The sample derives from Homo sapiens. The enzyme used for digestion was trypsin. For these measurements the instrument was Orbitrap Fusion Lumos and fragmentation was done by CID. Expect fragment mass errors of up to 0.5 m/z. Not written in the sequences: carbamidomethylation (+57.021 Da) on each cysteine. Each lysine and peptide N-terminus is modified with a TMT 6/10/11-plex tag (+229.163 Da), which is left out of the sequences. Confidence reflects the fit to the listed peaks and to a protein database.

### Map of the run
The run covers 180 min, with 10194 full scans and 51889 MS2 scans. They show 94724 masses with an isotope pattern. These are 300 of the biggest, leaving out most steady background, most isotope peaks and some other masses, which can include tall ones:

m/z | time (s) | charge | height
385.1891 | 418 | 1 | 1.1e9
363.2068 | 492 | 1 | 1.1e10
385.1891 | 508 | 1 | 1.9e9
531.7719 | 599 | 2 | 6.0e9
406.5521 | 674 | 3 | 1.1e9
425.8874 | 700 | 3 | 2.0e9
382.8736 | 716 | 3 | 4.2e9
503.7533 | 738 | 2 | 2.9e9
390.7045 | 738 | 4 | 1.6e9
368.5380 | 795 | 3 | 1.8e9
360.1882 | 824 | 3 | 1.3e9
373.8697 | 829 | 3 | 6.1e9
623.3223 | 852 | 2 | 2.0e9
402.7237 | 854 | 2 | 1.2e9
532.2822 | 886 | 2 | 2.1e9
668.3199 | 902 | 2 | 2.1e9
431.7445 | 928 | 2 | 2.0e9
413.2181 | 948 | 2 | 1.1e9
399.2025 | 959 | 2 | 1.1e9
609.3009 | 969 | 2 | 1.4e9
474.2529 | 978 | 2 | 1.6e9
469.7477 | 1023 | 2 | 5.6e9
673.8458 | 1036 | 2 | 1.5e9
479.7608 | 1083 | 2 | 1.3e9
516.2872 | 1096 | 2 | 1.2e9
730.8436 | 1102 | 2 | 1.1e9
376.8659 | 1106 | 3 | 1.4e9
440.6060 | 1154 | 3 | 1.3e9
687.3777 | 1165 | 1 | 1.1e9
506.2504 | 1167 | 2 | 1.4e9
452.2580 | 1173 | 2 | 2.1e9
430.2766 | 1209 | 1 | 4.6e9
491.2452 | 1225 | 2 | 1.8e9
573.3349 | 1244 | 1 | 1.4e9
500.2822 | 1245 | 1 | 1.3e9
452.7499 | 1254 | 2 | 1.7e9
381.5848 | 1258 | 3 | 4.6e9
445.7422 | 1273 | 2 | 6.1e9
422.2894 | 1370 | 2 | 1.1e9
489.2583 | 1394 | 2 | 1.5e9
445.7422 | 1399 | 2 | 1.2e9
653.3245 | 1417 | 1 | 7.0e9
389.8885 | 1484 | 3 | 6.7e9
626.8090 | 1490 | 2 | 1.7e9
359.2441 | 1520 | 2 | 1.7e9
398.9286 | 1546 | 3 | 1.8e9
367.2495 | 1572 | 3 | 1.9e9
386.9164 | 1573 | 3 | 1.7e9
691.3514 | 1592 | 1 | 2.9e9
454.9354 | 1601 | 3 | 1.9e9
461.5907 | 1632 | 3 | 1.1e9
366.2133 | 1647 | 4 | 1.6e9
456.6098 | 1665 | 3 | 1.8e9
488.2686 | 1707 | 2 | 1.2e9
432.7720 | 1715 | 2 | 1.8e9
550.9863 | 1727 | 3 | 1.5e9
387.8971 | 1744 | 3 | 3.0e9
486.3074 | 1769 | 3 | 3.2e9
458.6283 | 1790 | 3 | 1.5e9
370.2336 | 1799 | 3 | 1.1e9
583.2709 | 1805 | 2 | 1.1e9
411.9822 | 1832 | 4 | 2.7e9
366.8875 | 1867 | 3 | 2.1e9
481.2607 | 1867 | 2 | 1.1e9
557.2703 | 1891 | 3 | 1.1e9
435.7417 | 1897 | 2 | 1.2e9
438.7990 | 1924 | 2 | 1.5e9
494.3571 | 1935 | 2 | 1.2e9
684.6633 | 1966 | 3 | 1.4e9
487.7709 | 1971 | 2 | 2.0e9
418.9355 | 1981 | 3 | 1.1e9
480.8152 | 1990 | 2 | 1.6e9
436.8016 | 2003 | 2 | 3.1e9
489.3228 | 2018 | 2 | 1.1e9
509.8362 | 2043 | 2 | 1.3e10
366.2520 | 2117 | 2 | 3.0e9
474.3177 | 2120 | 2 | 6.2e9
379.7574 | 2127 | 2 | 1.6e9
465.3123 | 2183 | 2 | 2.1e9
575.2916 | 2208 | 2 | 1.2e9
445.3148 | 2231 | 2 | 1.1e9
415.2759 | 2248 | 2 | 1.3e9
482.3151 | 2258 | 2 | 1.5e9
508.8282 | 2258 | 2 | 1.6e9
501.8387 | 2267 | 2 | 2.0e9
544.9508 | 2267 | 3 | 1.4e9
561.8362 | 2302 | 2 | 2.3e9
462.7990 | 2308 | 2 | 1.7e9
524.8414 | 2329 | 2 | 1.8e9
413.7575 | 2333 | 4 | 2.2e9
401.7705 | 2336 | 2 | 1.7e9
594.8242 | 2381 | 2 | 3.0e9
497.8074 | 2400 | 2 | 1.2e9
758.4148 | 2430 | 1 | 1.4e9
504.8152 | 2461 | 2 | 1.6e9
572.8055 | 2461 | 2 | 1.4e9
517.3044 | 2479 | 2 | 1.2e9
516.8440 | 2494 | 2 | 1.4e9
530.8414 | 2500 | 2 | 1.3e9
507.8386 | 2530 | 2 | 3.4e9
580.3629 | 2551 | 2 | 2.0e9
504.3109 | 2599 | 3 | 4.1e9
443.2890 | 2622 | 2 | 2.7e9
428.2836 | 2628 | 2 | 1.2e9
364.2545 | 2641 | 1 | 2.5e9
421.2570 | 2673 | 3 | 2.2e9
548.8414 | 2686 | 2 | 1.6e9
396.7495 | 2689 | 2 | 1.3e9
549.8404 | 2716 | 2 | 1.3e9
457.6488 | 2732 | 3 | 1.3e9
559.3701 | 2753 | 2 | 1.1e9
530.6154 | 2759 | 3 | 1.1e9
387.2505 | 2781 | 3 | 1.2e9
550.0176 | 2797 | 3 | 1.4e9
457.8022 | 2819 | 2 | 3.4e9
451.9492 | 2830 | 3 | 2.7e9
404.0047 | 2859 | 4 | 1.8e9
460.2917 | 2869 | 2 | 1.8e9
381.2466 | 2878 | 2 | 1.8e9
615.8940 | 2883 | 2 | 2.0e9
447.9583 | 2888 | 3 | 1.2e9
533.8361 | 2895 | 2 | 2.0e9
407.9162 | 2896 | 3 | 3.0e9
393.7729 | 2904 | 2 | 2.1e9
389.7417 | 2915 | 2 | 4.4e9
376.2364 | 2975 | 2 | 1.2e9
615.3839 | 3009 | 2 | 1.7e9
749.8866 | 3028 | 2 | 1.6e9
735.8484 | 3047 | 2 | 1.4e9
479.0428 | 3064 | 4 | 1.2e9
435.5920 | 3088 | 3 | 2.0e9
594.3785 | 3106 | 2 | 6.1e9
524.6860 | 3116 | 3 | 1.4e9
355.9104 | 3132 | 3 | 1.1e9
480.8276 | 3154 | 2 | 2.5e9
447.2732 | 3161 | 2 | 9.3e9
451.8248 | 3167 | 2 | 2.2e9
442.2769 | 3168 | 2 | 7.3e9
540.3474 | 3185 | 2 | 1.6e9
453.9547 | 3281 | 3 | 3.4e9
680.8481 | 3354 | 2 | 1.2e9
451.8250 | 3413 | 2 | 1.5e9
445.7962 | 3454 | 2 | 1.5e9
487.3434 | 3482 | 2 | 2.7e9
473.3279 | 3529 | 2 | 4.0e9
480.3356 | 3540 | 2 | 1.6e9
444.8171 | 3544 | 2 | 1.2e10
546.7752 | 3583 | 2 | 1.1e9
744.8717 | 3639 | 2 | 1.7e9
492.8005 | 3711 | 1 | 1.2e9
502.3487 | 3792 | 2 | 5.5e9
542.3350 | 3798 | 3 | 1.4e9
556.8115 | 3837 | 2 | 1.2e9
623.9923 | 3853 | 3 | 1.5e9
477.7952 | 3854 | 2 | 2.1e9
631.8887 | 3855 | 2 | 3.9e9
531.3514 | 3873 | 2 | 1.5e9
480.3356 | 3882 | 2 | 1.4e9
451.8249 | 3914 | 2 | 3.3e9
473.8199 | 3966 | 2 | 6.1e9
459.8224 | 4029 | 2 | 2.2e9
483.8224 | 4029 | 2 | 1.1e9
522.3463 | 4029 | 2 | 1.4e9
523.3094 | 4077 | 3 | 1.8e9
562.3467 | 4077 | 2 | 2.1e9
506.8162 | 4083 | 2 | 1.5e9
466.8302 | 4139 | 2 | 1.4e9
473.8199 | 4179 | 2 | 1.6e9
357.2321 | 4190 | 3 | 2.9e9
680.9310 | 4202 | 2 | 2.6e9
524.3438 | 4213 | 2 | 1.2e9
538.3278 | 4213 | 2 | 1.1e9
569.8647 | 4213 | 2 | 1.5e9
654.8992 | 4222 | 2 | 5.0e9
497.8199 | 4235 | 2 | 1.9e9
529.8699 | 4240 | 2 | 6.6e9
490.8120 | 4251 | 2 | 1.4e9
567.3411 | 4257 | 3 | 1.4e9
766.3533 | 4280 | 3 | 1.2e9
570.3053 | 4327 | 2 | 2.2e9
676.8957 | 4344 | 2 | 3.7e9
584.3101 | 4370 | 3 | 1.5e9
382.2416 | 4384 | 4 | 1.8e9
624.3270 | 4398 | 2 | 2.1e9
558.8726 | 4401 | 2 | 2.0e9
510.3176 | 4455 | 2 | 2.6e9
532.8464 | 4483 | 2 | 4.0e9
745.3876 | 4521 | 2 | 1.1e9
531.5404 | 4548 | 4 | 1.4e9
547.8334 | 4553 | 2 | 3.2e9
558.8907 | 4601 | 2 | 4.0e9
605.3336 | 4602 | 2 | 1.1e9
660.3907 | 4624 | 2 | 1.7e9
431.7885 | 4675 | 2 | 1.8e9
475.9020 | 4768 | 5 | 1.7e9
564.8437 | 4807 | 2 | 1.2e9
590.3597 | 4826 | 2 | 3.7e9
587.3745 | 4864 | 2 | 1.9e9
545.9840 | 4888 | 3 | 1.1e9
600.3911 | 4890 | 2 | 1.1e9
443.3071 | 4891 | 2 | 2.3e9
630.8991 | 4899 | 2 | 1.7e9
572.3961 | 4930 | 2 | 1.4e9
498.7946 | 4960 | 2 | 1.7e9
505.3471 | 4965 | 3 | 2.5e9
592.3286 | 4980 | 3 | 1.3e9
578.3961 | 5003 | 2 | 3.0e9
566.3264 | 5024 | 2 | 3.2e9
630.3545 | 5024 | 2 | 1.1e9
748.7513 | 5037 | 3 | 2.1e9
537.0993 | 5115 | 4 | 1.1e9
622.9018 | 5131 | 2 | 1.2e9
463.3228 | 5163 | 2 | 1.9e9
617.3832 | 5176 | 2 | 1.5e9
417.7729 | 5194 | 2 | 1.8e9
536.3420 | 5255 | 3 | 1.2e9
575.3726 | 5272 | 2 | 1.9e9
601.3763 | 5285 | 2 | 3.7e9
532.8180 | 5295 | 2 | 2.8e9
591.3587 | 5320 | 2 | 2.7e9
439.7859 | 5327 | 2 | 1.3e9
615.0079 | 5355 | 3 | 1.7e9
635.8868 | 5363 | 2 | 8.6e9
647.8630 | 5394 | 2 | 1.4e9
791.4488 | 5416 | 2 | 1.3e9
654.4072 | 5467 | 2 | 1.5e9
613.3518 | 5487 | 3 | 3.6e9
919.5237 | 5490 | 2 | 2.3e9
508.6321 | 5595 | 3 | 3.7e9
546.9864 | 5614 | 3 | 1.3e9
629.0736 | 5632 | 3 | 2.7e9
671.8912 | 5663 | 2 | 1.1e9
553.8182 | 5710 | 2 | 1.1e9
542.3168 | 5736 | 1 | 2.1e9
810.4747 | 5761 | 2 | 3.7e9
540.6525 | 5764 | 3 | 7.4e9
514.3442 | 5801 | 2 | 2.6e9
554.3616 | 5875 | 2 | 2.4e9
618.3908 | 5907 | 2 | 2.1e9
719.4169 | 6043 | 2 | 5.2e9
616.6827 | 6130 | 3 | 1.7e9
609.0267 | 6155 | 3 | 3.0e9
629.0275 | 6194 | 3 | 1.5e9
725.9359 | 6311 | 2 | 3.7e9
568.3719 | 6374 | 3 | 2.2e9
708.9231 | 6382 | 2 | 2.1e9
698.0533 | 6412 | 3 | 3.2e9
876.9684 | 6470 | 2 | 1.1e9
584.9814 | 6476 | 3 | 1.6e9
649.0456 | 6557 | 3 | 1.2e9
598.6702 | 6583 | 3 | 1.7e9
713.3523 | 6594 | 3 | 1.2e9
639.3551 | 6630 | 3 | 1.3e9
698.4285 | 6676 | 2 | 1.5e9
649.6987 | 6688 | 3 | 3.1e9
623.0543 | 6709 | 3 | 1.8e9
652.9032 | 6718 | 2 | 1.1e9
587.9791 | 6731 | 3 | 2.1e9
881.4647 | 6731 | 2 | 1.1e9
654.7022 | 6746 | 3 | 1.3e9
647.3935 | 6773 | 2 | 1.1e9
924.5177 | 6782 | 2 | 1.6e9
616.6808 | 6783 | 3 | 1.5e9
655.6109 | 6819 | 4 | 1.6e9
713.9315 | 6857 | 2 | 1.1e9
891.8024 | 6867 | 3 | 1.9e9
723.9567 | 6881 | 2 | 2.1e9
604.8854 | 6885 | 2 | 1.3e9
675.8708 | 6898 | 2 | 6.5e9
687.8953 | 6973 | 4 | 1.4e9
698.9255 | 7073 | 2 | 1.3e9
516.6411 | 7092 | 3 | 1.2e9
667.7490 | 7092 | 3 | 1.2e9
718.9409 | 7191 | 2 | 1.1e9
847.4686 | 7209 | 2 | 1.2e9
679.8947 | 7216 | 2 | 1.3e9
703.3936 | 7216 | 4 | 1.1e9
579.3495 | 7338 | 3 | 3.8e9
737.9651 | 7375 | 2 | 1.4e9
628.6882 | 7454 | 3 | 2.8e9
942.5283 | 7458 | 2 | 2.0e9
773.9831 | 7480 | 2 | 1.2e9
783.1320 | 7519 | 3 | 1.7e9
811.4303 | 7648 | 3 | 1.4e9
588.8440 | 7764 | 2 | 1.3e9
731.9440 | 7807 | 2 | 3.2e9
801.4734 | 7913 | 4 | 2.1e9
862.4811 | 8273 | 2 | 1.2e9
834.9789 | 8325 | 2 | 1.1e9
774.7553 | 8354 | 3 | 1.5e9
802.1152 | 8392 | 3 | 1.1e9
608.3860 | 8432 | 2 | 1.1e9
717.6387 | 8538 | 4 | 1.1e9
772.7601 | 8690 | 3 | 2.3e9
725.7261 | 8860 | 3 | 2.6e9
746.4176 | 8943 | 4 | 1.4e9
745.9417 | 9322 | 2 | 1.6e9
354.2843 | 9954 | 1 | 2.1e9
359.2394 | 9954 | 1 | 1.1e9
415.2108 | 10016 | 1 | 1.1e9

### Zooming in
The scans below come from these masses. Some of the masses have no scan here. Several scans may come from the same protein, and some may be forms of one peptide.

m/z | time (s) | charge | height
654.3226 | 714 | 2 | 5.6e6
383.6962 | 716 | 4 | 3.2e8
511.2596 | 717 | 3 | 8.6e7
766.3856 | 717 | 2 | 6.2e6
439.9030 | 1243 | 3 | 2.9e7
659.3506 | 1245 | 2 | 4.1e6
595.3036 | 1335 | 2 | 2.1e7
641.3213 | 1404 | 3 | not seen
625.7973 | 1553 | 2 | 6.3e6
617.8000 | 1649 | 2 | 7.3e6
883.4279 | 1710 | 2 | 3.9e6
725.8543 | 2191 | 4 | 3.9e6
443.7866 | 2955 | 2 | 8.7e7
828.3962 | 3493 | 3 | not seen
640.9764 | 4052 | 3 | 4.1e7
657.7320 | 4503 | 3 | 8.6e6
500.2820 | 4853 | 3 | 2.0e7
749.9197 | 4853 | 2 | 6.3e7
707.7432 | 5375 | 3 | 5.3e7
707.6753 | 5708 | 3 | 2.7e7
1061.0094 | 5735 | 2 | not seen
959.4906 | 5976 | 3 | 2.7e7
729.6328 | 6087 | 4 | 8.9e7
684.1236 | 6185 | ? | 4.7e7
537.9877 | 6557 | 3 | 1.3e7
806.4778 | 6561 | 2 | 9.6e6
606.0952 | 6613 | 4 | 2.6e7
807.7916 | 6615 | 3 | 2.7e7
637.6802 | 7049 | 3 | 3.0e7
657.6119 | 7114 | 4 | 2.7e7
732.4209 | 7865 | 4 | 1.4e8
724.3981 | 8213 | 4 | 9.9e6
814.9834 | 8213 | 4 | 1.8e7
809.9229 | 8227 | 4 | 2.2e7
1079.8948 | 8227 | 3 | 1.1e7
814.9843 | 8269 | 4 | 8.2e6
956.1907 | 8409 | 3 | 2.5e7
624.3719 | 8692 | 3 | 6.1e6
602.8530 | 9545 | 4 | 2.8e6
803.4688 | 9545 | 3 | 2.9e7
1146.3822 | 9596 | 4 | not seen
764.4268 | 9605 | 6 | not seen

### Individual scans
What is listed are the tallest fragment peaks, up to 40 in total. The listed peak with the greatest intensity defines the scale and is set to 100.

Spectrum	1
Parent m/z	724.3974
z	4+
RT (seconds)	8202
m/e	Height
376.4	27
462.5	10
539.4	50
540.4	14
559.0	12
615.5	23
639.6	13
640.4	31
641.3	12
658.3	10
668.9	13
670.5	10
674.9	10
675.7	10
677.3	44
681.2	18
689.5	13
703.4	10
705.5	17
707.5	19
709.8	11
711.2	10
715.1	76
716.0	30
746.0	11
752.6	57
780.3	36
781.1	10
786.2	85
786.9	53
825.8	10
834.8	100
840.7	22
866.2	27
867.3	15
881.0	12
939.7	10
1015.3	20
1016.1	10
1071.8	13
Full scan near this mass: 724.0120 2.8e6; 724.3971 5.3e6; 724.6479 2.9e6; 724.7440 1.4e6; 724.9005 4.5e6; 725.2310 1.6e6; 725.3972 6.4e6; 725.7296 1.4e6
Interpretation: HQEQHNIPFPCLLAGGLLTYK
How sure: 0.98
Protein: Dual E2 ubiquitin-conjugating enzyme/E3 ubiquitin-protein ligase BIRC6 (BIRC6, Q9NR09)
Peaks accounted for:
b19 3+: 786.2
b17 3+ or y17 3+: 715.1
b4 or b18 3+: 752.6
y2: 539.4
b16 3+: 677.3
y3: 640.4
y1: 376.4
b12 2+: 866.2
b13 3+: 615.5
b20 3+: 840.7
b16 2+: 1015.3
b9 2+: 681.2
y2 M+1: 540.4
y10 2+: 639.6
b17 2+: 1071.8
b7 2+: 559.0
y3 M+1: 641.3
y6 2+: 462.5
b15 3+: 658.3

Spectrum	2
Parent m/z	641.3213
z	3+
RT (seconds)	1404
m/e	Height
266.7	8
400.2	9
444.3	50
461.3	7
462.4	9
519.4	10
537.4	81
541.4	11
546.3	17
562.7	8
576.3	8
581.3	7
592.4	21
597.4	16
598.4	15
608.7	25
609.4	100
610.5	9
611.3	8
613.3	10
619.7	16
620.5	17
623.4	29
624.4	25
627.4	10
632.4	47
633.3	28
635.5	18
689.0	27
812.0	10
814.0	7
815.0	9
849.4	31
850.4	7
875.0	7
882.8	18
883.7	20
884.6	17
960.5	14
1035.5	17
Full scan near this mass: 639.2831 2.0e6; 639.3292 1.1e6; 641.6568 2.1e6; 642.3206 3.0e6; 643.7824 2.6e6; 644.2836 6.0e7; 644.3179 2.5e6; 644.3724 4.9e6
Interpretation: SNDSTDGEPEEKR
How sure: 0.90
Protein: TATA-binding protein-associated factor 172 (BTAF1, O14981)
Peaks accounted for:
y7 2+: 537.4
y5 2+: 444.3
b6: 849.4
y10 2+: 689.0
prec-H2O 3+: 635.5
b8: 1035.5
b3: 546.3
y2 2+: 266.7
b6 M+1: 850.4

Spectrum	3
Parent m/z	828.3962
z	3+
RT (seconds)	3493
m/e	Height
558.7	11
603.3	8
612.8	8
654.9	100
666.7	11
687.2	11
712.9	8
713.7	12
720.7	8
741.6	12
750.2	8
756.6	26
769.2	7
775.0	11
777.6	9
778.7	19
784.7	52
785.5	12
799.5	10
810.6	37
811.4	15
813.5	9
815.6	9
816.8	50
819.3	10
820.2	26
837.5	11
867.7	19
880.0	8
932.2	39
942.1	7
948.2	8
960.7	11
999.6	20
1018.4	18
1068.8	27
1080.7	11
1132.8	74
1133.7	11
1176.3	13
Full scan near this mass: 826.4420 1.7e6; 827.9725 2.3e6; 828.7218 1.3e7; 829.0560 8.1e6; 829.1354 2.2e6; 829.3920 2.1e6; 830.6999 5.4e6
Interpretation: NEVN(deam)GTSEDIKSEGDTQSN
How sure: 0.60
Not ruled out: N(deam)EVNGTSEDIKSEGDTQSN (prob. 0.15)
Positional isomers that this scan does not fully resolve.
Protein: Luc7-like protein 3 (LUC7L3, O95232), if the peptide is right
Peaks accounted for, taking the likeliest candidate:
b17 2+: 1132.8
b7 or b13 2+: 932.2
b16 2+: 1068.8
y13 2+ or y8-NH3: 820.2
b12 2+: 867.7
b15 2+: 1018.4
b9 or b18 2+: 1176.3
b4: 687.2
b14 2+: 960.7
y7: 750.2

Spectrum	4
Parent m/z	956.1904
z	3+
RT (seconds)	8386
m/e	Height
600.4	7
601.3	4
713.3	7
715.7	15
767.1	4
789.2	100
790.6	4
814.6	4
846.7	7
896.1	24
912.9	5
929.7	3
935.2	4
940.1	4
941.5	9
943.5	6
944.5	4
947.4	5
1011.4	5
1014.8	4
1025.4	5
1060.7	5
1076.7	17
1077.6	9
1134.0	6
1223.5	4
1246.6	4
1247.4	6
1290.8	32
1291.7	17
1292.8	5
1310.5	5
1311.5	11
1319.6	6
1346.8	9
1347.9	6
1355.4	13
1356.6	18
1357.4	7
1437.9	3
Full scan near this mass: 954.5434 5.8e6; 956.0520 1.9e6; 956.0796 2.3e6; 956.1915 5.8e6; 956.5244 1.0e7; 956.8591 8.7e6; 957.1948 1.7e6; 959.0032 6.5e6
Interpretation: GSLIITFDVDFPKEQLTEEAR
How sure: 0.99
Protein: DnaJ homolog subfamily B member 11 (DNAJB11, Q9UBS4)
Peaks accounted for:
y11 2+: 789.2
b10 or y20 2+: 1290.8
y13 2+: 896.1
b8: 1076.7
y10 2+: 715.7
b19 2+: 1311.5
b20 2+: 1346.8
b4: 600.4
y12 2+: 846.7
y19 2+: 1247.4
b6: 814.6
b11: 1437.9

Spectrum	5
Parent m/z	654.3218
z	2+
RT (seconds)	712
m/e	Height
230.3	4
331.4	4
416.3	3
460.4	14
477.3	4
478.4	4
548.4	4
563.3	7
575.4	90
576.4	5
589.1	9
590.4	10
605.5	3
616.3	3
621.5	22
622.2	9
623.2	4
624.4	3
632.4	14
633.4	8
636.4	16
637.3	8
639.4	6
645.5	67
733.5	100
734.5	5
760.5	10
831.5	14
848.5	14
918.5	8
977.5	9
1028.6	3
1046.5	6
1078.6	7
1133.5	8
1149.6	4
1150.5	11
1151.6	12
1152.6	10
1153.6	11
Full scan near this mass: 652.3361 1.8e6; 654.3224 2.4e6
Interpretation: TEDGQASQSR
How sure: 0.99
Protein: Zinc finger and BTB domain-containing protein 24 (ZBTB24, O43167)
Peaks accounted for:
y7: 733.5
b3: 575.4
prec-H2O 2+: 645.5
b2: 460.4
b4: 632.4
y8: 848.5
b6: 831.5
b5: 760.5
y9: 977.5
b9: 1133.5
b7: 918.5
b8: 1046.5
y7 M+1: 734.5
b3 M+1: 576.4
y4: 477.3
y5: 548.4
b1: 331.4
b8-H2O: 1028.6

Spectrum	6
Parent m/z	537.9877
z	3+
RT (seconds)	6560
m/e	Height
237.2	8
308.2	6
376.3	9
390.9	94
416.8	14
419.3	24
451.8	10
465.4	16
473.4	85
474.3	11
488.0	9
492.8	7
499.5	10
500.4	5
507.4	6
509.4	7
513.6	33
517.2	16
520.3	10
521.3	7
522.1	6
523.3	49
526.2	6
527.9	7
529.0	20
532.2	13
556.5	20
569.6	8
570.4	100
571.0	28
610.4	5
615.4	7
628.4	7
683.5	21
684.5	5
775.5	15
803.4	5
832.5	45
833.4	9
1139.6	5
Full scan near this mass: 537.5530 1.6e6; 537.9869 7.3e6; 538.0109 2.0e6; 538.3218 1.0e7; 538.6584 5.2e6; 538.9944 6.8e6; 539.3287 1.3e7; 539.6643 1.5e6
Interpretation: DVPSFGPPIPK
How sure: 0.99
Protein: Signal-induced proliferation-associated 1-like protein 1 (SIPA1L1, O43166)
Peaks accounted for:
b9 2+: 570.4
y5 2+: 390.9
y2: 473.4
b3-H2O: 523.3
b6: 832.5
b8 2+: 513.6
y6 2+: 419.3
y4: 683.5
b7 2+: 465.4
b5: 775.5
b6 2+: 416.8
prec-H2O 3+: 532.2
y2 M+1: 474.3
b6 M+1: 833.4
y1: 376.3
y2 2+: 237.2
b4: 628.4
y7 2+: 492.8
y4 M+1: 684.5
b9: 1139.6

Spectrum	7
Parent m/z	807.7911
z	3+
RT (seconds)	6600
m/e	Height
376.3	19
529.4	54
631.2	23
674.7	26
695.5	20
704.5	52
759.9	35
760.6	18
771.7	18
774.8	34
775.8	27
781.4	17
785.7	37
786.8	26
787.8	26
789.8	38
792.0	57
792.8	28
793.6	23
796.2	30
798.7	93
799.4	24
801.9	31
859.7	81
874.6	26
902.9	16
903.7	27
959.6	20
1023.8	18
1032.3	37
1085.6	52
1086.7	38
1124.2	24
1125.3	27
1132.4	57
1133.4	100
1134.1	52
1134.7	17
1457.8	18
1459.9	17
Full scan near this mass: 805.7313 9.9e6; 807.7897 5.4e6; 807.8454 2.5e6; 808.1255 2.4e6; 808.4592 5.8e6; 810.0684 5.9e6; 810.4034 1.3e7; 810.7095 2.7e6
Interpretation: EVMDSLKQETQGLQK
How sure: 0.99
Protein: Structural maintenance of chromosomes protein 4 (SMC4, Q9NTJ3)
Peaks accounted for:
y11 2+: 859.7
b4: 704.5
y14 2+: 1032.3
b9 2+ or y9 2+: 759.9
prec-H2O 3+: 801.9
y6: 903.7
y4: 674.7
b11 2+: 874.6
b7 2+: 631.2
b13 2+: 959.6
b8 2+: 695.5
y1: 376.3
b14 2+: 1023.8
b12 2+: 902.9

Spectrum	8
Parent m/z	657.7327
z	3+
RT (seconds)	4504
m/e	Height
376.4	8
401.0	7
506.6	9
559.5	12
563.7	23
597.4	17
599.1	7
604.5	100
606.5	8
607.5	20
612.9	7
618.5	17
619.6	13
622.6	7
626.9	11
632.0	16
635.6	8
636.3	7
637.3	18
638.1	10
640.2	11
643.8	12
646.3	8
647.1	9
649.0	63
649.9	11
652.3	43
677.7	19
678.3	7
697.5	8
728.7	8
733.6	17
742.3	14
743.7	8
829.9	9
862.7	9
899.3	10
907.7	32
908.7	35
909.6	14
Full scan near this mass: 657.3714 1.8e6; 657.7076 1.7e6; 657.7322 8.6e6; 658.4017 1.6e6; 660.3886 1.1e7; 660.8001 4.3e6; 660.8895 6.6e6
Interpretation: VKNPNNLDEIK
How sure: 0.99
Protein: Centrosome-associated protein 350 (CEP350, Q5VT06)
Peaks accounted for:
b6 2+: 563.7
b8 2+: 677.7
y3: 618.5
y4: 733.6
b9 2+: 742.3
y9 2+: 643.8
b5 2+: 506.6
y1: 376.4
b3 2+: 401.0

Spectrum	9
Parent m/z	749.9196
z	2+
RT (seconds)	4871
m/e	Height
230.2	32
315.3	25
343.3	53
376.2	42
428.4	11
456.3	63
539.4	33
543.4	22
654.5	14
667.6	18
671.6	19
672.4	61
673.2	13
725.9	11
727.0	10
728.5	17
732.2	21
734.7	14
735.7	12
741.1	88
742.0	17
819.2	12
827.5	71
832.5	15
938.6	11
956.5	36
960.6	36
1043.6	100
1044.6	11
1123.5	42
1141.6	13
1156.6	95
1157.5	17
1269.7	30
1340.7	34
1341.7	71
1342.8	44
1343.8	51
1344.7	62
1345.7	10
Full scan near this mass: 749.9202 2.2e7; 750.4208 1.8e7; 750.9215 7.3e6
Interpretation: LLSECQYK
How sure: 0.99
Protein: U3 small nucleolar RNA-associated protein 6 homolog (UTP6, Q9NYH9)
Peaks accounted for:
y6: 1043.6
y7: 1156.6
prec-H2O 2+: 741.1
y4: 827.5
b2: 456.3
b4: 672.4
b1: 343.3
y1: 376.2
b7: 1123.5
y5: 956.5
b6: 960.6
y2: 539.4
a1: 315.3
b3: 543.4
y3: 667.6
y7 M+1: 1157.5
b5: 832.5
b4-H2O: 654.5
a2: 428.4
y5-H2O: 938.6
y6 M+1: 1044.6

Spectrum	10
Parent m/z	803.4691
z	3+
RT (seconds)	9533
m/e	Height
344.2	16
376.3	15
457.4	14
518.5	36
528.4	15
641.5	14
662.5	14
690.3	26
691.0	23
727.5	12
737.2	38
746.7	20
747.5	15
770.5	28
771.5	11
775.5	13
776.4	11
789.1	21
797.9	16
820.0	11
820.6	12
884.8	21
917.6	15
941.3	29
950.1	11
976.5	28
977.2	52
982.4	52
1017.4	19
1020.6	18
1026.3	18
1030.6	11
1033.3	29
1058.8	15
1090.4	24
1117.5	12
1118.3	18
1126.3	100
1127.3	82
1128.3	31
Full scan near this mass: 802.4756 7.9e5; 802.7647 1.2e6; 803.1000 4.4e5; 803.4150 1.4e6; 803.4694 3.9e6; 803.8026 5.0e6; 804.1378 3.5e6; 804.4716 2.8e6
Interpretation: NIAIEFLTLENEIFRK
How sure: 0.99
Protein: Structural maintenance of chromosomes protein 4 (SMC4, Q9NTJ3)
Peaks accounted for:
y6 2+: 518.5
y15 2+: 1033.3
y13 2+: 941.3
y14 2+: 976.5
b5: 770.5
y9 2+: 690.3
y12 2+: 884.8
y10 2+: 746.7
b15 2+: 1017.4
b1: 344.2
b6: 917.6
b3: 528.4
y1: 376.3
b2: 457.4
y3-NH3: 662.5
b4: 641.5
y4-NH3: 775.5
b5 M+1: 771.5
b7: 1030.6
y11 2+: 820.0

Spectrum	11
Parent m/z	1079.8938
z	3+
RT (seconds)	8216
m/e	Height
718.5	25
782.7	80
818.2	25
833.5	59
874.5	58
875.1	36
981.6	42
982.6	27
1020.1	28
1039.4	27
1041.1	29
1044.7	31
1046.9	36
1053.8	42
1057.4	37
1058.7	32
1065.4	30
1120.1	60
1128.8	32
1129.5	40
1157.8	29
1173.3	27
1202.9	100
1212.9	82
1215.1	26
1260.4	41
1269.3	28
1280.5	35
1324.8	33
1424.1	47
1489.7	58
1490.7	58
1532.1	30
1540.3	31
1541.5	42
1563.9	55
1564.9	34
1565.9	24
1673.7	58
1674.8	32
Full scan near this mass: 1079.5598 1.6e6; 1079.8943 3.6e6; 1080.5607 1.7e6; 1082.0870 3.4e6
Interpretation: FLVEDYCFADLAPQKPAPPLDTDR selected as M+1
How sure: 0.90
Protein: DNA polymerase delta subunit 2 (POLD2, P49005)
Peaks accounted for:
y19 2+: 1202.9
b17 2+: 1212.9
y12 2+: 782.7
b5: 833.5
b10: 1489.7
y14 2+: 874.5
b12: 1673.7
b10 M+1: 1490.7
y12: 1563.9
b21 2+: 1424.1
y9: 981.6
y20 2+: 1260.4
y12 M+1: 1564.9
y21 2+: 1324.8
b12 M+1: 1674.8
b15 2+: 1128.8
b23 2+: 1532.1
y17 2+: 1041.1
y9 M+1: 982.6
y13 2+: 818.2
b4: 718.5

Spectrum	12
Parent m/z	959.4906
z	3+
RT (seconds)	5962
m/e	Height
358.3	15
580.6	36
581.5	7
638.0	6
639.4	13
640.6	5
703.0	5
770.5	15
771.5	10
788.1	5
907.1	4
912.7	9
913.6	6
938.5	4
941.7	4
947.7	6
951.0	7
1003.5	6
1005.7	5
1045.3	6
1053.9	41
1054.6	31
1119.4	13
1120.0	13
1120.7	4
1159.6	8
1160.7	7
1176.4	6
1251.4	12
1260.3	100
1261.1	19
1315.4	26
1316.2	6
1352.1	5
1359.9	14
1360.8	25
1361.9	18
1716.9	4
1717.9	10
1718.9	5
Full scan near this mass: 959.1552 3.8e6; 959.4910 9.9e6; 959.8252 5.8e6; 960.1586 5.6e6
Interpretation: no confident match

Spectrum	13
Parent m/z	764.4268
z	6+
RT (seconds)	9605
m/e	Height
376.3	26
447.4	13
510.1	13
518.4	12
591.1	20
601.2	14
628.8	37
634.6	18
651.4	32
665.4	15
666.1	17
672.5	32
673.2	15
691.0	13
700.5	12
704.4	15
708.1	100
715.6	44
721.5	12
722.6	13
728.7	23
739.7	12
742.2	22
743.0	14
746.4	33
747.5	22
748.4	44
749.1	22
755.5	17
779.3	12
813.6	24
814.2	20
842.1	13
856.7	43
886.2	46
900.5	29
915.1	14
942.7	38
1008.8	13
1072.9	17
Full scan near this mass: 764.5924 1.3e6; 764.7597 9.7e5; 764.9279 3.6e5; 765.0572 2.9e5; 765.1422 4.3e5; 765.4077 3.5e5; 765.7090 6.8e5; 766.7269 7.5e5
Interpretation: DKEIDLELLQDLMEVDIDPLDIDLEKDPLAAK
How sure: 0.99
Protein: Dual E2 ubiquitin-conjugating enzyme/E3 ubiquitin-protein ligase BIRC6 (BIRC6, Q9NR09)
Peaks accounted for:
b8 2+: 708.1
b11 2+: 886.2
y19 3+: 856.7
b12 2+: 942.7
b7 2+: 651.4
y20 3+: 900.5
y1: 376.3
b3-H2O or y18 3+: 813.6
y5: 728.7
y16 3+: 742.2
b14 2+: 1072.9
y8 2+: 665.4
y7 2+: 601.2
y2: 447.4
y3: 518.4

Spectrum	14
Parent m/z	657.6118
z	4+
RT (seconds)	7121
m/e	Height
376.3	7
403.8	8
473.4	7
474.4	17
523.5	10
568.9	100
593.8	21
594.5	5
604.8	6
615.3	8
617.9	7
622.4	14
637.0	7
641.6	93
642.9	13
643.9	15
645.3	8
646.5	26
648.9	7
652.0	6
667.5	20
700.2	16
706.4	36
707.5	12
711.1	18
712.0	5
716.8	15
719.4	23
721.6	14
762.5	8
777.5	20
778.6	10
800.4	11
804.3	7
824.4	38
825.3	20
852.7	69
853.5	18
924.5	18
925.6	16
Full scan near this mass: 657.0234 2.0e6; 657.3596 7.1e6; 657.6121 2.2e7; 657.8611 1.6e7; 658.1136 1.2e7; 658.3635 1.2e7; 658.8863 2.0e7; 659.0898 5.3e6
Interpretation: not identified

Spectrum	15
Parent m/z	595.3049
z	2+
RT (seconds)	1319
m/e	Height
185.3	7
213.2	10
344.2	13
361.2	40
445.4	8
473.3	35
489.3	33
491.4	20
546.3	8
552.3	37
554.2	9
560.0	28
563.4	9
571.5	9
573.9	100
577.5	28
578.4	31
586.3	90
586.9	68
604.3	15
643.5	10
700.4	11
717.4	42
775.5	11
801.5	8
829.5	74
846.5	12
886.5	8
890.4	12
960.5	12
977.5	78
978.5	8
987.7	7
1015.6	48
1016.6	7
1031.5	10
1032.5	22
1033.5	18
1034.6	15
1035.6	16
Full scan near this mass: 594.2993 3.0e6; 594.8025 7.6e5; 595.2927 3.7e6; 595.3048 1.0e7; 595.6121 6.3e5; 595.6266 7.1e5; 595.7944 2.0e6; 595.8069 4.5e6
Interpretation: NEIGGEGER
How sure: 0.99
Protein: Signal-induced proliferation-associated 1-like protein 1 (SIPA1L1, O43166)
Peaks accounted for:
b6: 829.5
b8: 1015.6
y7: 717.4
y3: 361.2
b2: 473.3
y6: 604.3
b1: 344.2
y8: 846.5
b5: 700.4
b4: 643.5
a2: 445.4
b7: 886.5
a6: 801.5
b8 M+1: 1016.6
a8: 987.7

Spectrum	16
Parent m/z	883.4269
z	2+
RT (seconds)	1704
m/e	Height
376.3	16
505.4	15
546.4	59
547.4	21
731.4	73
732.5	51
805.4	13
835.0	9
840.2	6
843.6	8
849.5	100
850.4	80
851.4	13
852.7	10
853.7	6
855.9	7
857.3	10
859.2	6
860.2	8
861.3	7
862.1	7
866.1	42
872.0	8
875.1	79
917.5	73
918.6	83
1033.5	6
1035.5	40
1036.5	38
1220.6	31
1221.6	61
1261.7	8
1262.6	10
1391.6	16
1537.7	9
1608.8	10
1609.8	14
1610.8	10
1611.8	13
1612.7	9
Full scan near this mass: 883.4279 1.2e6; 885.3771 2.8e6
Compared with scan 2, this peptide measures about 156.10 Da lighter. Shared peaks include that scan's b3, b6 and b8.
Interpretation: SNDSTDGEPEEK
How sure: 0.99
Protein: TATA-binding protein-associated factor 172 (BTAF1, O14981)
Peaks accounted for:
b6: 849.5
y4: 731.4
y6: 917.5
b3: 546.4
b8: 1035.5
y9: 1220.6
b3 M+1: 547.4
y1: 376.3
y2: 505.4
y5-NH3: 843.6
b10: 1261.7

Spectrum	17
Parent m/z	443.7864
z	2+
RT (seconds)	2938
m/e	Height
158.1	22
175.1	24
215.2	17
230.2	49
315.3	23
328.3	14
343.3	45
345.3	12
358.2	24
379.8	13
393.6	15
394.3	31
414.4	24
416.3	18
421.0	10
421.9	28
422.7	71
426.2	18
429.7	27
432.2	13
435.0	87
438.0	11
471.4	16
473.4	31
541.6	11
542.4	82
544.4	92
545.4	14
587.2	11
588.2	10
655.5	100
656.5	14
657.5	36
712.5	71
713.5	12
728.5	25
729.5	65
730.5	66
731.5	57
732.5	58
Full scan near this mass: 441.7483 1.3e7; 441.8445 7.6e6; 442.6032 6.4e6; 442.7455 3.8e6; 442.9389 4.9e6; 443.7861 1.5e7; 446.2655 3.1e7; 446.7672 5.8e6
Interpretation: LAGALGR
How sure: 0.99
Protein: 2-hydroxyacylsphingosine 1-beta-galactosyltransferase (UGT8, Q16880)
Peaks accounted for:
b5: 655.5
y6: 544.4
prec-H2O 2+: 435.0
b4: 542.4
b6: 712.5
b1: 343.3
y5: 473.4
y1: 175.1
b2: 414.4
a1: 315.3
y1-NH3: 158.1
y4: 416.3
y2-NH3: 215.2
b3: 471.4
y3-NH3: 328.3
y6 M+1: 545.4
b5 M+1: 656.5
y3: 345.3
b6 M+1: 713.5

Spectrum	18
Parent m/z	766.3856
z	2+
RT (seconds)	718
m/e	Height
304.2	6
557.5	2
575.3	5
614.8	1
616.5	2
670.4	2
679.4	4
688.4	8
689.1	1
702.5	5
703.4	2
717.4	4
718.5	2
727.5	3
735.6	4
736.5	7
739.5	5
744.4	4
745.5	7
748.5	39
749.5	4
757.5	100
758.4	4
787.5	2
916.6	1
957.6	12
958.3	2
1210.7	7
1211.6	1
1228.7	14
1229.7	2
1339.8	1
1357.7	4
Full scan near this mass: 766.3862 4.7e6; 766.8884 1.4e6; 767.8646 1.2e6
Interpretation: RTEEPDRDER
How sure: 0.99
Protein: Luc7-like protein 3 (LUC7L3, O95232)
Peaks accounted for:
prec-H2O 2+: 757.5
b8: 1228.7
b6: 957.6
b8-H2O: 1210.7
b4: 745.5
y2: 304.2
y4: 575.3
b9 2+: 679.4
a4: 717.4
b9: 1357.7
b4-H2O: 727.5
b3: 616.5
b8 M+1: 1229.7

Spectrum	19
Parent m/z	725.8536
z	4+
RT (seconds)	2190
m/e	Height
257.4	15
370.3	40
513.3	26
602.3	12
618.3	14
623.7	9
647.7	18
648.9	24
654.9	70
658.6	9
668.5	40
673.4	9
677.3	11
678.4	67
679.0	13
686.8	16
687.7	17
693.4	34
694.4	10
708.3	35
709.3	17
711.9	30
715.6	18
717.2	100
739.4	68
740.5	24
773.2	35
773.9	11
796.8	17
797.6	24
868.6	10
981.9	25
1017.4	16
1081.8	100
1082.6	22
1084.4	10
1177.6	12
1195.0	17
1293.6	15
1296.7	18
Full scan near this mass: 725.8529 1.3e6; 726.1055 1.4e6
Interpretation: RREEGPPPPSPDGASSDAEPEPPSGR
How sure: 0.90
Protein: Structural maintenance of chromosomes protein 4 (SMC4, Q9NTJ3)
Peaks accounted for:
b19 2+: 1081.8
b17 3+: 654.9
y7: 739.4
y7 2+: 370.3
b12 2+: 773.2
y5: 513.3
b17 2+: 981.9
y7 M+1: 740.5
b11 2+: 715.6
b21 3+: 796.8
b21 2+: 1195.0
b18 2+: 1017.4
y5 2+: 257.4
y14 2+: 679.0
y8: 868.6
b9 2+: 623.7

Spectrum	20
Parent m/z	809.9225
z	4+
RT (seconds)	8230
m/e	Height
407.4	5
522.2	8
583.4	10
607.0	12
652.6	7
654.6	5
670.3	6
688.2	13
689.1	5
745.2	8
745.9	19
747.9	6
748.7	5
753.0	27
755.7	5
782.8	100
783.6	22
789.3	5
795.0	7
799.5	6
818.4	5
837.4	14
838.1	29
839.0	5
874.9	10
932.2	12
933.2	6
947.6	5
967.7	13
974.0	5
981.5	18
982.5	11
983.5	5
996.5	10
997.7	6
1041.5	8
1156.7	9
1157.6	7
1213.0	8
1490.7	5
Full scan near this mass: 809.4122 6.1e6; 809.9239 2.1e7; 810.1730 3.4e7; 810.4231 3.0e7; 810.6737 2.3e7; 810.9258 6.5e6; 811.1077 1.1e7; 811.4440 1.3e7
Interpretation: FLVEDYCFADLAPQKPAPPLDTDR
How sure: 0.90
Protein: DNA polymerase delta subunit 2 (POLD2, P49005)
Peaks accounted for:
y12 2+: 782.8
y9: 981.5
b12 2+: 837.4
y16 2+: 967.7
y15 2+: 932.2
y9 M+1: 982.5
b6: 996.5
y14 3+: 583.4
y14 2+: 874.9
b7: 1156.7
y17 2+: 1041.5
b17 2+: 1213.0
y12 3+: 522.2
b7 M+1: 1157.6
b6 M+1: 997.7
y18 3+: 747.9
y7 2+: 407.4

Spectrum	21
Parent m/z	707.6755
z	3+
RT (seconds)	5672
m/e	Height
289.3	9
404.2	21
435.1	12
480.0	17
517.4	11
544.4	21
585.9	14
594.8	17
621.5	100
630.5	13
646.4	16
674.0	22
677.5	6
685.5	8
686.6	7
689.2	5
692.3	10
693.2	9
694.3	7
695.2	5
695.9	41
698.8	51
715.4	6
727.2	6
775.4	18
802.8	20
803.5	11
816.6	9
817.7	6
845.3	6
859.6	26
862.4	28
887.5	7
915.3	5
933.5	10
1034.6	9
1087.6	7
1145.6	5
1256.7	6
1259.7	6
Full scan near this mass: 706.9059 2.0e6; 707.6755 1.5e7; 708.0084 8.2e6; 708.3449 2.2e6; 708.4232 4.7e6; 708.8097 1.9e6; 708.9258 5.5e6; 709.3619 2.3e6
Interpretation: TESPATAAETASEELDNR
How sure: 0.99
Protein: Structural maintenance of chromosomes protein 4 (SMC4, Q9NTJ3)
Peaks accounted for:
b11-H2O 2+: 621.5
y7: 862.4
b15 2+: 859.6
b12 2+: 674.0
b9 2+: 544.4
y3: 404.2
b14 2+: 802.8
y6: 775.4
b10 2+: 594.8
b8 2+: 480.0
y5: 646.4
b10-H2O 2+: 585.9
b11 2+: 630.5
y4: 517.4
y8: 933.5
y2: 289.3
b6: 816.6
y9: 1034.6
b9: 1087.6
b11: 1259.7
b5: 715.4
b6 M+1: 817.7
y10-H2O: 1145.6

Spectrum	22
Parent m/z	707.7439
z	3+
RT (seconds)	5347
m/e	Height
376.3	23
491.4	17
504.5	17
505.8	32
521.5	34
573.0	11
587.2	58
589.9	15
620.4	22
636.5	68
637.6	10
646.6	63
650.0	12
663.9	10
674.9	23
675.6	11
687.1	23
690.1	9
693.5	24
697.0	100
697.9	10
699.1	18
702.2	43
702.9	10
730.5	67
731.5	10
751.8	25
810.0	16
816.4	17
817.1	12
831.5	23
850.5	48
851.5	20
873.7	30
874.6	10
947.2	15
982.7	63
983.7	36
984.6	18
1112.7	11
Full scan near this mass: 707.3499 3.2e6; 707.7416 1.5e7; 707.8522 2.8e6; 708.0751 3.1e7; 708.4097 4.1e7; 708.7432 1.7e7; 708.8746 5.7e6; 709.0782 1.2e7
Interpretation: KGVAINMVTEEDK
How sure: 0.99
Protein: Eukaryotic initiation factor 4A-I (EIF4A1, P60842)
Peaks accounted for:
b8 2+: 636.5
b7 2+: 587.2
y5: 850.5
b6 2+: 521.5
b12 2+: 873.7
b10 2+: 751.8
b9 2+: 687.1
y1: 376.3
y3: 620.4
y5 M+1: 851.5
y2: 491.4
b11 2+: 816.4
y10 2+: 690.1

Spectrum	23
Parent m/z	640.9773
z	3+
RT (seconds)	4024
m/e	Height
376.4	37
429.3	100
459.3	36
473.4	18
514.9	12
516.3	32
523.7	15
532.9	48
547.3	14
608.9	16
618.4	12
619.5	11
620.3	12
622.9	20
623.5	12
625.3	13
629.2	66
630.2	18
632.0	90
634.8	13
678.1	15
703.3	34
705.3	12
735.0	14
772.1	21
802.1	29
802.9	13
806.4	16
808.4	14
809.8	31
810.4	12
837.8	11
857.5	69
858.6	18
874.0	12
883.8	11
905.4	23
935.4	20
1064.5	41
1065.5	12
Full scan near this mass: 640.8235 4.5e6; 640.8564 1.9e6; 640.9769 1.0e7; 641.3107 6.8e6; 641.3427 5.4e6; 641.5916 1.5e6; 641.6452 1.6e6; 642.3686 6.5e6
Interpretation: N(deam)GDTSTEEPMLNVQR
How sure: 0.90
Protein: Small ribosomal subunit protein mS34 (MRPS34, P82930)
Peaks accounted for:
y7 2+: 429.3
y7: 857.5
b8 2+: 532.9
b8: 1064.5
b7-H2O 2+: 459.3
b11 2+ or y12 2+: 703.3
y4: 516.3
b13 2+: 809.8
b7: 935.4
y7 M+1: 858.6
y10 2+: 608.9
b6: 806.4
b8 M+1: 1065.5
b4: 618.4
b14 2+: 874.0
b5: 705.3

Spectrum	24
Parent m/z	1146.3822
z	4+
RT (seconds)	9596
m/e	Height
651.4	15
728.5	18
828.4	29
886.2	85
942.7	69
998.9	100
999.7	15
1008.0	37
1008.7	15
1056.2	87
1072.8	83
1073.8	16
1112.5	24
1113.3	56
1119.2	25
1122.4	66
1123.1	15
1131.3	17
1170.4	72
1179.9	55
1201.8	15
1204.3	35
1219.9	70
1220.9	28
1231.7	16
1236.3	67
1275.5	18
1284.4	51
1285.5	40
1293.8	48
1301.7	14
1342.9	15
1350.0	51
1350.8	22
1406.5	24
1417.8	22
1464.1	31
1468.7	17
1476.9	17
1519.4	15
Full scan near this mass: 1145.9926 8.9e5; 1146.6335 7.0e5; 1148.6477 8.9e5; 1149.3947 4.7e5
Interpretation: DKEIDLELLQDLMEVDIDPLDIDLEKDPLAAK selected as M+1
How sure: 0.65
Not ruled out: DKEIDLELLQ(deam)DLMEVDIDPLDIDLEKDPLAAK (prob. 0.05)
Either deamidation, or the instrument picked a heavier isotope.
Protein: Dual E2 ubiquitin-conjugating enzyme/E3 ubiquitin-protein ligase BIRC6 (BIRC6, Q9NR09), if the peptide is right
Peaks accounted for, taking the likeliest candidate:
y14 2+: 998.9
y15 2+: 1056.2
b11 2+: 886.2
b14 2+: 1072.8
y17 2+: 1170.4
y18 2+: 1219.9
b12 2+: 942.7
b17 2+: 1236.3
b15 2+: 1122.4
b16 2+: 1179.9
y19 2+: 1284.4
y20 2+: 1350.0
b18 2+: 1293.8
b13 2+: 1008.0
y22 2+: 1464.1
b10 2+: 828.4
y21 2+: 1406.5
y16 2+: 1112.5
y5: 728.5
b7 2+: 651.4
b7: 1301.7

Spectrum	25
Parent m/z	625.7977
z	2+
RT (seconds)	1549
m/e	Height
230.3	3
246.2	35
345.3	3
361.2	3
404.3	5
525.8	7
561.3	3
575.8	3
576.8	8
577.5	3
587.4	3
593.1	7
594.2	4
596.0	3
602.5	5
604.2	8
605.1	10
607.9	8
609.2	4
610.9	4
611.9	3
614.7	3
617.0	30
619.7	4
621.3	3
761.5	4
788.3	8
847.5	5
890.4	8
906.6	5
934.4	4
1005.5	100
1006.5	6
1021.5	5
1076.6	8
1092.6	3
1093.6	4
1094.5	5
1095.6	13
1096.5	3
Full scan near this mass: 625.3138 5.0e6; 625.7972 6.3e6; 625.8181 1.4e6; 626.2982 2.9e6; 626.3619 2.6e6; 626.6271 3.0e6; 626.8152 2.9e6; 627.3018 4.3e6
Interpretation: SSPEMEDAR
How sure: 0.99
Protein: Msx2-interacting protein (SPEN, Q96T58)
Peaks accounted for:
b7: 1005.5
y2: 246.2
prec-H2O 2+: 617.0
b6: 890.4
b8: 1076.6
b7 M+1: 1006.5
y7: 847.5
b2: 404.3
a4: 602.5
b5: 761.5
y8: 934.4
y5: 621.3
y3: 361.2

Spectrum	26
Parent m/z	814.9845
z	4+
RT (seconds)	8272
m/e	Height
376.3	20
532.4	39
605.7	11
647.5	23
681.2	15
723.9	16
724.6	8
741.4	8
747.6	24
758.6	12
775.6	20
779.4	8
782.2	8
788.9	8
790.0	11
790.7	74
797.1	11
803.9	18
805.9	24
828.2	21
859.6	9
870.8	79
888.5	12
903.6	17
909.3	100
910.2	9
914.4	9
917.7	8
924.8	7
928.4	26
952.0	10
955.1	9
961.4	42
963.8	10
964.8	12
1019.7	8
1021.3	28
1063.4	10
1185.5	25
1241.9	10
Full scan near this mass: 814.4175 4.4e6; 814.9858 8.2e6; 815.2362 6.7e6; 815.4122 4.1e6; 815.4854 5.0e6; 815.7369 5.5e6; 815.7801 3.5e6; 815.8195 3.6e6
Interpretation: KEIEELKQELIQAEIQN(deam)GVK
How sure: 0.98
Protein: Aminoacyl tRNA synthase complex-interacting multifunctional protein 1 (AIMP1, Q12904)
Peaks accounted for:
b17 3+: 909.3
b14 3+: 790.7
b19 3+: 961.4
y3: 532.4
b11 2+: 1021.3
b18 3+: 928.4
b14 2+: 1185.5
b13 3+: 747.6
y4: 647.5
y5: 775.6
y1: 376.3
y6: 888.5
b10 2+: 964.8
b15 2+: 1241.9
b7 2+: 779.4

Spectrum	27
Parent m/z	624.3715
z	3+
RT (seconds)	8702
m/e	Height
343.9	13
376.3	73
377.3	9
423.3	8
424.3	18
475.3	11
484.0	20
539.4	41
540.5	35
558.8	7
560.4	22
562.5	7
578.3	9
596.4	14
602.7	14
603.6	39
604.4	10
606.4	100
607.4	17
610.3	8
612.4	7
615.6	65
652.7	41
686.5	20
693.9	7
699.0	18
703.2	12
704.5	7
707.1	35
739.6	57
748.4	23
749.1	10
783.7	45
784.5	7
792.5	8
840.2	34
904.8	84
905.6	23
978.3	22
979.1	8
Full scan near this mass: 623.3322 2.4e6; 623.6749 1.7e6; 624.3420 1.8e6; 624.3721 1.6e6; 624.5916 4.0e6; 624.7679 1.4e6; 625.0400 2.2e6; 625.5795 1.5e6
Interpretation: VLPWLGAIDDSVK
How sure: 0.99
Protein: TATA-binding protein-associated factor 172 (BTAF1, O14981)
Peaks accounted for:
y1: 376.3
b12-H2O 2+: 739.6
b3: 539.4
b12 2+: 748.4
b7 2+: 484.0
b2-H2O: 424.3
b11 2+: 699.0
y2: 475.3
y1 M+1: 377.3
y5: 792.5
y3: 562.5

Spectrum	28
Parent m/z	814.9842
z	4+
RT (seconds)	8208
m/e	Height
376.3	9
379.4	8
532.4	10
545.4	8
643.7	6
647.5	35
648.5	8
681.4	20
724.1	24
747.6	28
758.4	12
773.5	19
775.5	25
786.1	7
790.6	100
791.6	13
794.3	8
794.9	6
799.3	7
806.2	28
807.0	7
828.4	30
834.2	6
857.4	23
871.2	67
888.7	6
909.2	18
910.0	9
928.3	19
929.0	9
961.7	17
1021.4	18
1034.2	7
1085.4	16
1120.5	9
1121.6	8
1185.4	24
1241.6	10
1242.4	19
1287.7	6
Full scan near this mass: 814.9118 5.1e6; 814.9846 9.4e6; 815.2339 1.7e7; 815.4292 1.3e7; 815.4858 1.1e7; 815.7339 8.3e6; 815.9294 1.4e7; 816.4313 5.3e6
The same precursor as scan 26. Shared peaks include scan 26's b14 3+, b15 2+, b18 3+, y1, y3, y4, y5 and y6.
Interpretation: KEIEELKQELIQAEIQN(deam)GVK
How sure: 0.98
Protein: Aminoacyl tRNA synthase complex-interacting multifunctional protein 1 (AIMP1, Q12904)
Peaks accounted for:
b14 3+: 790.6
b16 3+: 871.2
y4: 647.5
b15 3+: 828.4
b13 3+: 747.6
y5: 775.5
b14 2+: 1185.4
b12 3+ or y15 3+: 724.1
b11 3+: 681.4
b18 3+: 928.3
b11 2+: 1021.4
b12 2+: 1085.4
y5-NH3: 758.4
y3: 532.4
b15 2+: 1241.6
y1: 376.3
b13 2+: 1120.5
y4 M+1: 648.5
b10 3+: 643.7
y6: 888.7

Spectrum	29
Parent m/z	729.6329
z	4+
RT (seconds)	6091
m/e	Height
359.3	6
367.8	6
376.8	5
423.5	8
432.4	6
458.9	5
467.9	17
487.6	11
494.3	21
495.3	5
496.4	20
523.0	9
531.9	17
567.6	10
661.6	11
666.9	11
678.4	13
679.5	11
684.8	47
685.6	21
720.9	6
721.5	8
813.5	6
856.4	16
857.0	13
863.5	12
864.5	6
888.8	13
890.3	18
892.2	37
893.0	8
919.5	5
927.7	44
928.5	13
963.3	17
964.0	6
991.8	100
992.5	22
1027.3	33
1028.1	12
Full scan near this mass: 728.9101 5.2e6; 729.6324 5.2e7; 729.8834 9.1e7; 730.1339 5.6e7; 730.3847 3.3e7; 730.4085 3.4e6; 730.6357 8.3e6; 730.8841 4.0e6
Interpretation: FSEQAAQRAHTLLSPPSANNATFAR selected as M+1
How sure: 0.70
Protein: DNA polymerase delta subunit 2 (POLD2, P49005), if the peptide is right
Peaks accounted for:
b7: 991.8
b17 3+ or y19 3+: 684.8
y4: 494.3
b10 2+: 678.4
b6: 863.5
b4: 721.5
y14-H2O 2+: 720.9
y4 M+1: 495.3

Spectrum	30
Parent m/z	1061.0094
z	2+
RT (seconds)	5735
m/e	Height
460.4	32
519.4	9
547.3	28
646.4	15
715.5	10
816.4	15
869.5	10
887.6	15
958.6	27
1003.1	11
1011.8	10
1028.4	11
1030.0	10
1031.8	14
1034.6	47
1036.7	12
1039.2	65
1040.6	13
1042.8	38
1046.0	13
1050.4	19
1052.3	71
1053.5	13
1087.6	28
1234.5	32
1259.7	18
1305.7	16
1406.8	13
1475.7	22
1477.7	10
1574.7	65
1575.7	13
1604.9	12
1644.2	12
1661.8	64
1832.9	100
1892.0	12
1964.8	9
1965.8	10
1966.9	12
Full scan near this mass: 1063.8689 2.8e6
Same neutral mass as scan 21, at another charge. Recurring here: scan 21's b5, b6, b9, b11, y5 and y9.
Interpretation: TESPATAAETASEELDNR
How sure: 0.99
Protein: Structural maintenance of chromosomes protein 4 (SMC4, Q9NTJ3)
Peaks accounted for:
b16: 1832.9
prec-H2O 2+: 1052.3
y15: 1574.7
y16: 1661.8
y9: 1034.6
y11: 1234.5
b2: 460.4
b9: 1087.6
b3: 547.3
b8: 958.6
b13: 1475.7
b11: 1259.7
y12: 1305.7
b7: 887.6
b6: 816.4
y5: 646.4
y15 M+1: 1575.7
y13: 1406.8
b14: 1604.9
y14: 1477.7
b5: 715.5
b7-H2O: 869.5
a3: 519.4

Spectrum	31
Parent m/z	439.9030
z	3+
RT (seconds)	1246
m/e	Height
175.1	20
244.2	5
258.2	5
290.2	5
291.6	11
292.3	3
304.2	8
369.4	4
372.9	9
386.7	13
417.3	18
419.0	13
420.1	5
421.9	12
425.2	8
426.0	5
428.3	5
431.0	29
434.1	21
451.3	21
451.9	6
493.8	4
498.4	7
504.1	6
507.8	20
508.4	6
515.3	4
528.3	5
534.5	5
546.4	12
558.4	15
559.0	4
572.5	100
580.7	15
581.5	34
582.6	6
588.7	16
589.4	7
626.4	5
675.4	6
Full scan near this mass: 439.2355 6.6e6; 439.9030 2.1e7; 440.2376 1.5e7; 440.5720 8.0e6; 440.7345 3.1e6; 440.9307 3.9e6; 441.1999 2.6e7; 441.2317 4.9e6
Interpretation: REQEELER
How sure: 0.98
Protein: Ensconsin (MAP7, Q14244)
Peaks accounted for:
b7 2+: 572.5
b5 2+: 451.3
prec-H2O 3+: 434.1
y1: 175.1
b6 2+: 507.8
y3: 417.3
b4 2+: 386.7
y4: 546.4
y2: 304.2
y5: 675.4
y4-H2O: 528.3
b3-NH3: 626.4
b2 2+: 258.2
b2: 515.3

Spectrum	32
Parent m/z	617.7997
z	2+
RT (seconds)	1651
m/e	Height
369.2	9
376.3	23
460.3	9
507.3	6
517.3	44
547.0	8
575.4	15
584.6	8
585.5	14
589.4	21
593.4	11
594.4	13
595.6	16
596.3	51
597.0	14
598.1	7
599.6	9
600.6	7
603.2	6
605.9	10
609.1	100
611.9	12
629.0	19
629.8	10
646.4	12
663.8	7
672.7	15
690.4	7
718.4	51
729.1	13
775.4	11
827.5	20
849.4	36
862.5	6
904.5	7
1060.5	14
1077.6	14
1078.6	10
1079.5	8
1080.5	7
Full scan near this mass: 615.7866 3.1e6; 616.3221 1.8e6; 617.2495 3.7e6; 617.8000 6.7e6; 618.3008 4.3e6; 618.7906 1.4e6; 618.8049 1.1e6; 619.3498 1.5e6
Interpretation: TEEEMPNR
How sure: 0.99
Protein: Centrosome-associated protein 350 (CEP350, Q5VT06)
Peaks accounted for:
prec-H2O 2+: 609.1
b4: 718.4
y4: 517.3
b5: 849.4
b3: 589.4
b7: 1060.5
y5: 646.4
y6: 775.4
y3-NH3: 369.2
b2: 460.3
y7: 904.5
a4: 690.4

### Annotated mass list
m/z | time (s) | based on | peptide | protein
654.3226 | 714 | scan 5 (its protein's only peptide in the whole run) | TEDGQASQSR | ZBTB24 (rests on one peptide)
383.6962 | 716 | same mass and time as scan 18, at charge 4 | RTEEPDRDER | LUC7L3
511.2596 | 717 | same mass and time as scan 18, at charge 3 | RTEEPDRDER | LUC7L3
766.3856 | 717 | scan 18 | RTEEPDRDER | LUC7L3
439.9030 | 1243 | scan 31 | REQEELER | MAP7
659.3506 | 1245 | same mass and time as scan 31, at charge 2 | REQEELER | MAP7
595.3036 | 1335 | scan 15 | NEIGGEGER | SIPA1L1
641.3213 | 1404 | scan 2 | SNDSTDGEPEEKR | BTAF1
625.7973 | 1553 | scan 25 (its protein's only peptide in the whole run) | SSPEMEDAR | SPEN (rests on one peptide)
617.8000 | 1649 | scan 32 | TEEEMPNR | CEP350
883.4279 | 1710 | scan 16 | SNDSTDGEPEEK | BTAF1
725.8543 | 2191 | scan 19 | RREEGPPPPSPDGASSDAEPEPPSGR | SMC4
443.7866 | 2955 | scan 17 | LAGALGR | UGT8
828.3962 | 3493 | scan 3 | NEVN(deam)GTSEDIKSEGDTQSN (uncertain) | LUC7L3, if the peptide is right
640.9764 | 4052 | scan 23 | N(deam)GDTSTEEPMLNVQR | MRPS34
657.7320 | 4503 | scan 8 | VKNPNNLDEIK | CEP350
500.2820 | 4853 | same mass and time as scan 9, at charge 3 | LLSECQYK | UTP6
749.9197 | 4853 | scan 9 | LLSECQYK | UTP6
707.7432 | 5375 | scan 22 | KGVAINMVTEEDK | EIF4A1
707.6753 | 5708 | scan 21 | TESPATAAETASEELDNR | SMC4
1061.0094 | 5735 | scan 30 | TESPATAAETASEELDNR | SMC4
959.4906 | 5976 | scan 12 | unknown | -
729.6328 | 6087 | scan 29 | FSEQAAQRAHTLLSPPSANNATFAR selected as M+1 (uncertain) | POLD2, if the peptide is right
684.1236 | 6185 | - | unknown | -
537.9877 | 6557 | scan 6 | DVPSFGPPIPK | SIPA1L1
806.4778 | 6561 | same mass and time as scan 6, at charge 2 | DVPSFGPPIPK | SIPA1L1
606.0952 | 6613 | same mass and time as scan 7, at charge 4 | EVMDSLKQETQGLQK | SMC4
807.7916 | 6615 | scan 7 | EVMDSLKQETQGLQK | SMC4
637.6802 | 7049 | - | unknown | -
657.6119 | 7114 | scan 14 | unknown | -
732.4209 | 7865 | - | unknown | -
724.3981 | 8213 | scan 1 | HQEQHNIPFPCLLAGGLLTYK | BIRC6
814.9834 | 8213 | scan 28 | KEIEELKQELIQAEIQN(deam)GVK | AIMP1
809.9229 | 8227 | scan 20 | FLVEDYCFADLAPQKPAPPLDTDR | POLD2
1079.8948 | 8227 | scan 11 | FLVEDYCFADLAPQKPAPPLDTDR selected as M+1 | POLD2
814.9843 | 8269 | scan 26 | KEIEELKQELIQAEIQN(deam)GVK | AIMP1
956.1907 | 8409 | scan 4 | GSLIITFDVDFPKEQLTEEAR | DNAJB11
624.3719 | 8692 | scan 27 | VLPWLGAIDDSVK | BTAF1
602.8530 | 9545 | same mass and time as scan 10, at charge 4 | NIAIEFLTLENEIFRK | SMC4
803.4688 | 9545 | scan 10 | NIAIEFLTLENEIFRK | SMC4
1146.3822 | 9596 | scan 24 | DKEIDLELLQDLMEVDIDPLDIDLEKDPLAAK selected as M+1 (uncertain) | BIRC6, if the peptide is right
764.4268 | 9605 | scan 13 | DKEIDLELLQDLMEVDIDPLDIDLEKDPLAAK | BIRC6

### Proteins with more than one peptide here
- Scans 1 and 13: 2 peptides of Dual E2 ubiquitin-conjugating enzyme/E3 ubiquitin-protein ligase BIRC6 (BIRC6, Q9NR09). These scans cover residues 556-576 and 2480-2511 of its 4857 residues. Scan 24 may belong here too.
- Scans 2, 16 and 27: 3 peptides of TATA-binding protein-associated factor 172 (BTAF1, O14981). These scans cover residues 234-246 and 1149-1161 of its 1849 residues.
- Scans 6 and 15: 2 peptides of Signal-induced proliferation-associated 1-like protein 1 (SIPA1L1, O43166). These scans cover residues 419-427 and 760-770 of its 1804 residues.
- Scans 7, 10, 19, 21 and 30: 4 peptides of Structural maintenance of chromosomes protein 4 (SMC4, Q9NTJ3). These scans cover residues 13-56, 303-318 and 462-476 of its 1288 residues.
- Scans 8 and 32: 2 peptides of Centrosome-associated protein 350 (CEP350, Q5VT06). These scans cover residues 221-228 and 3012-3022 of its 3117 residues.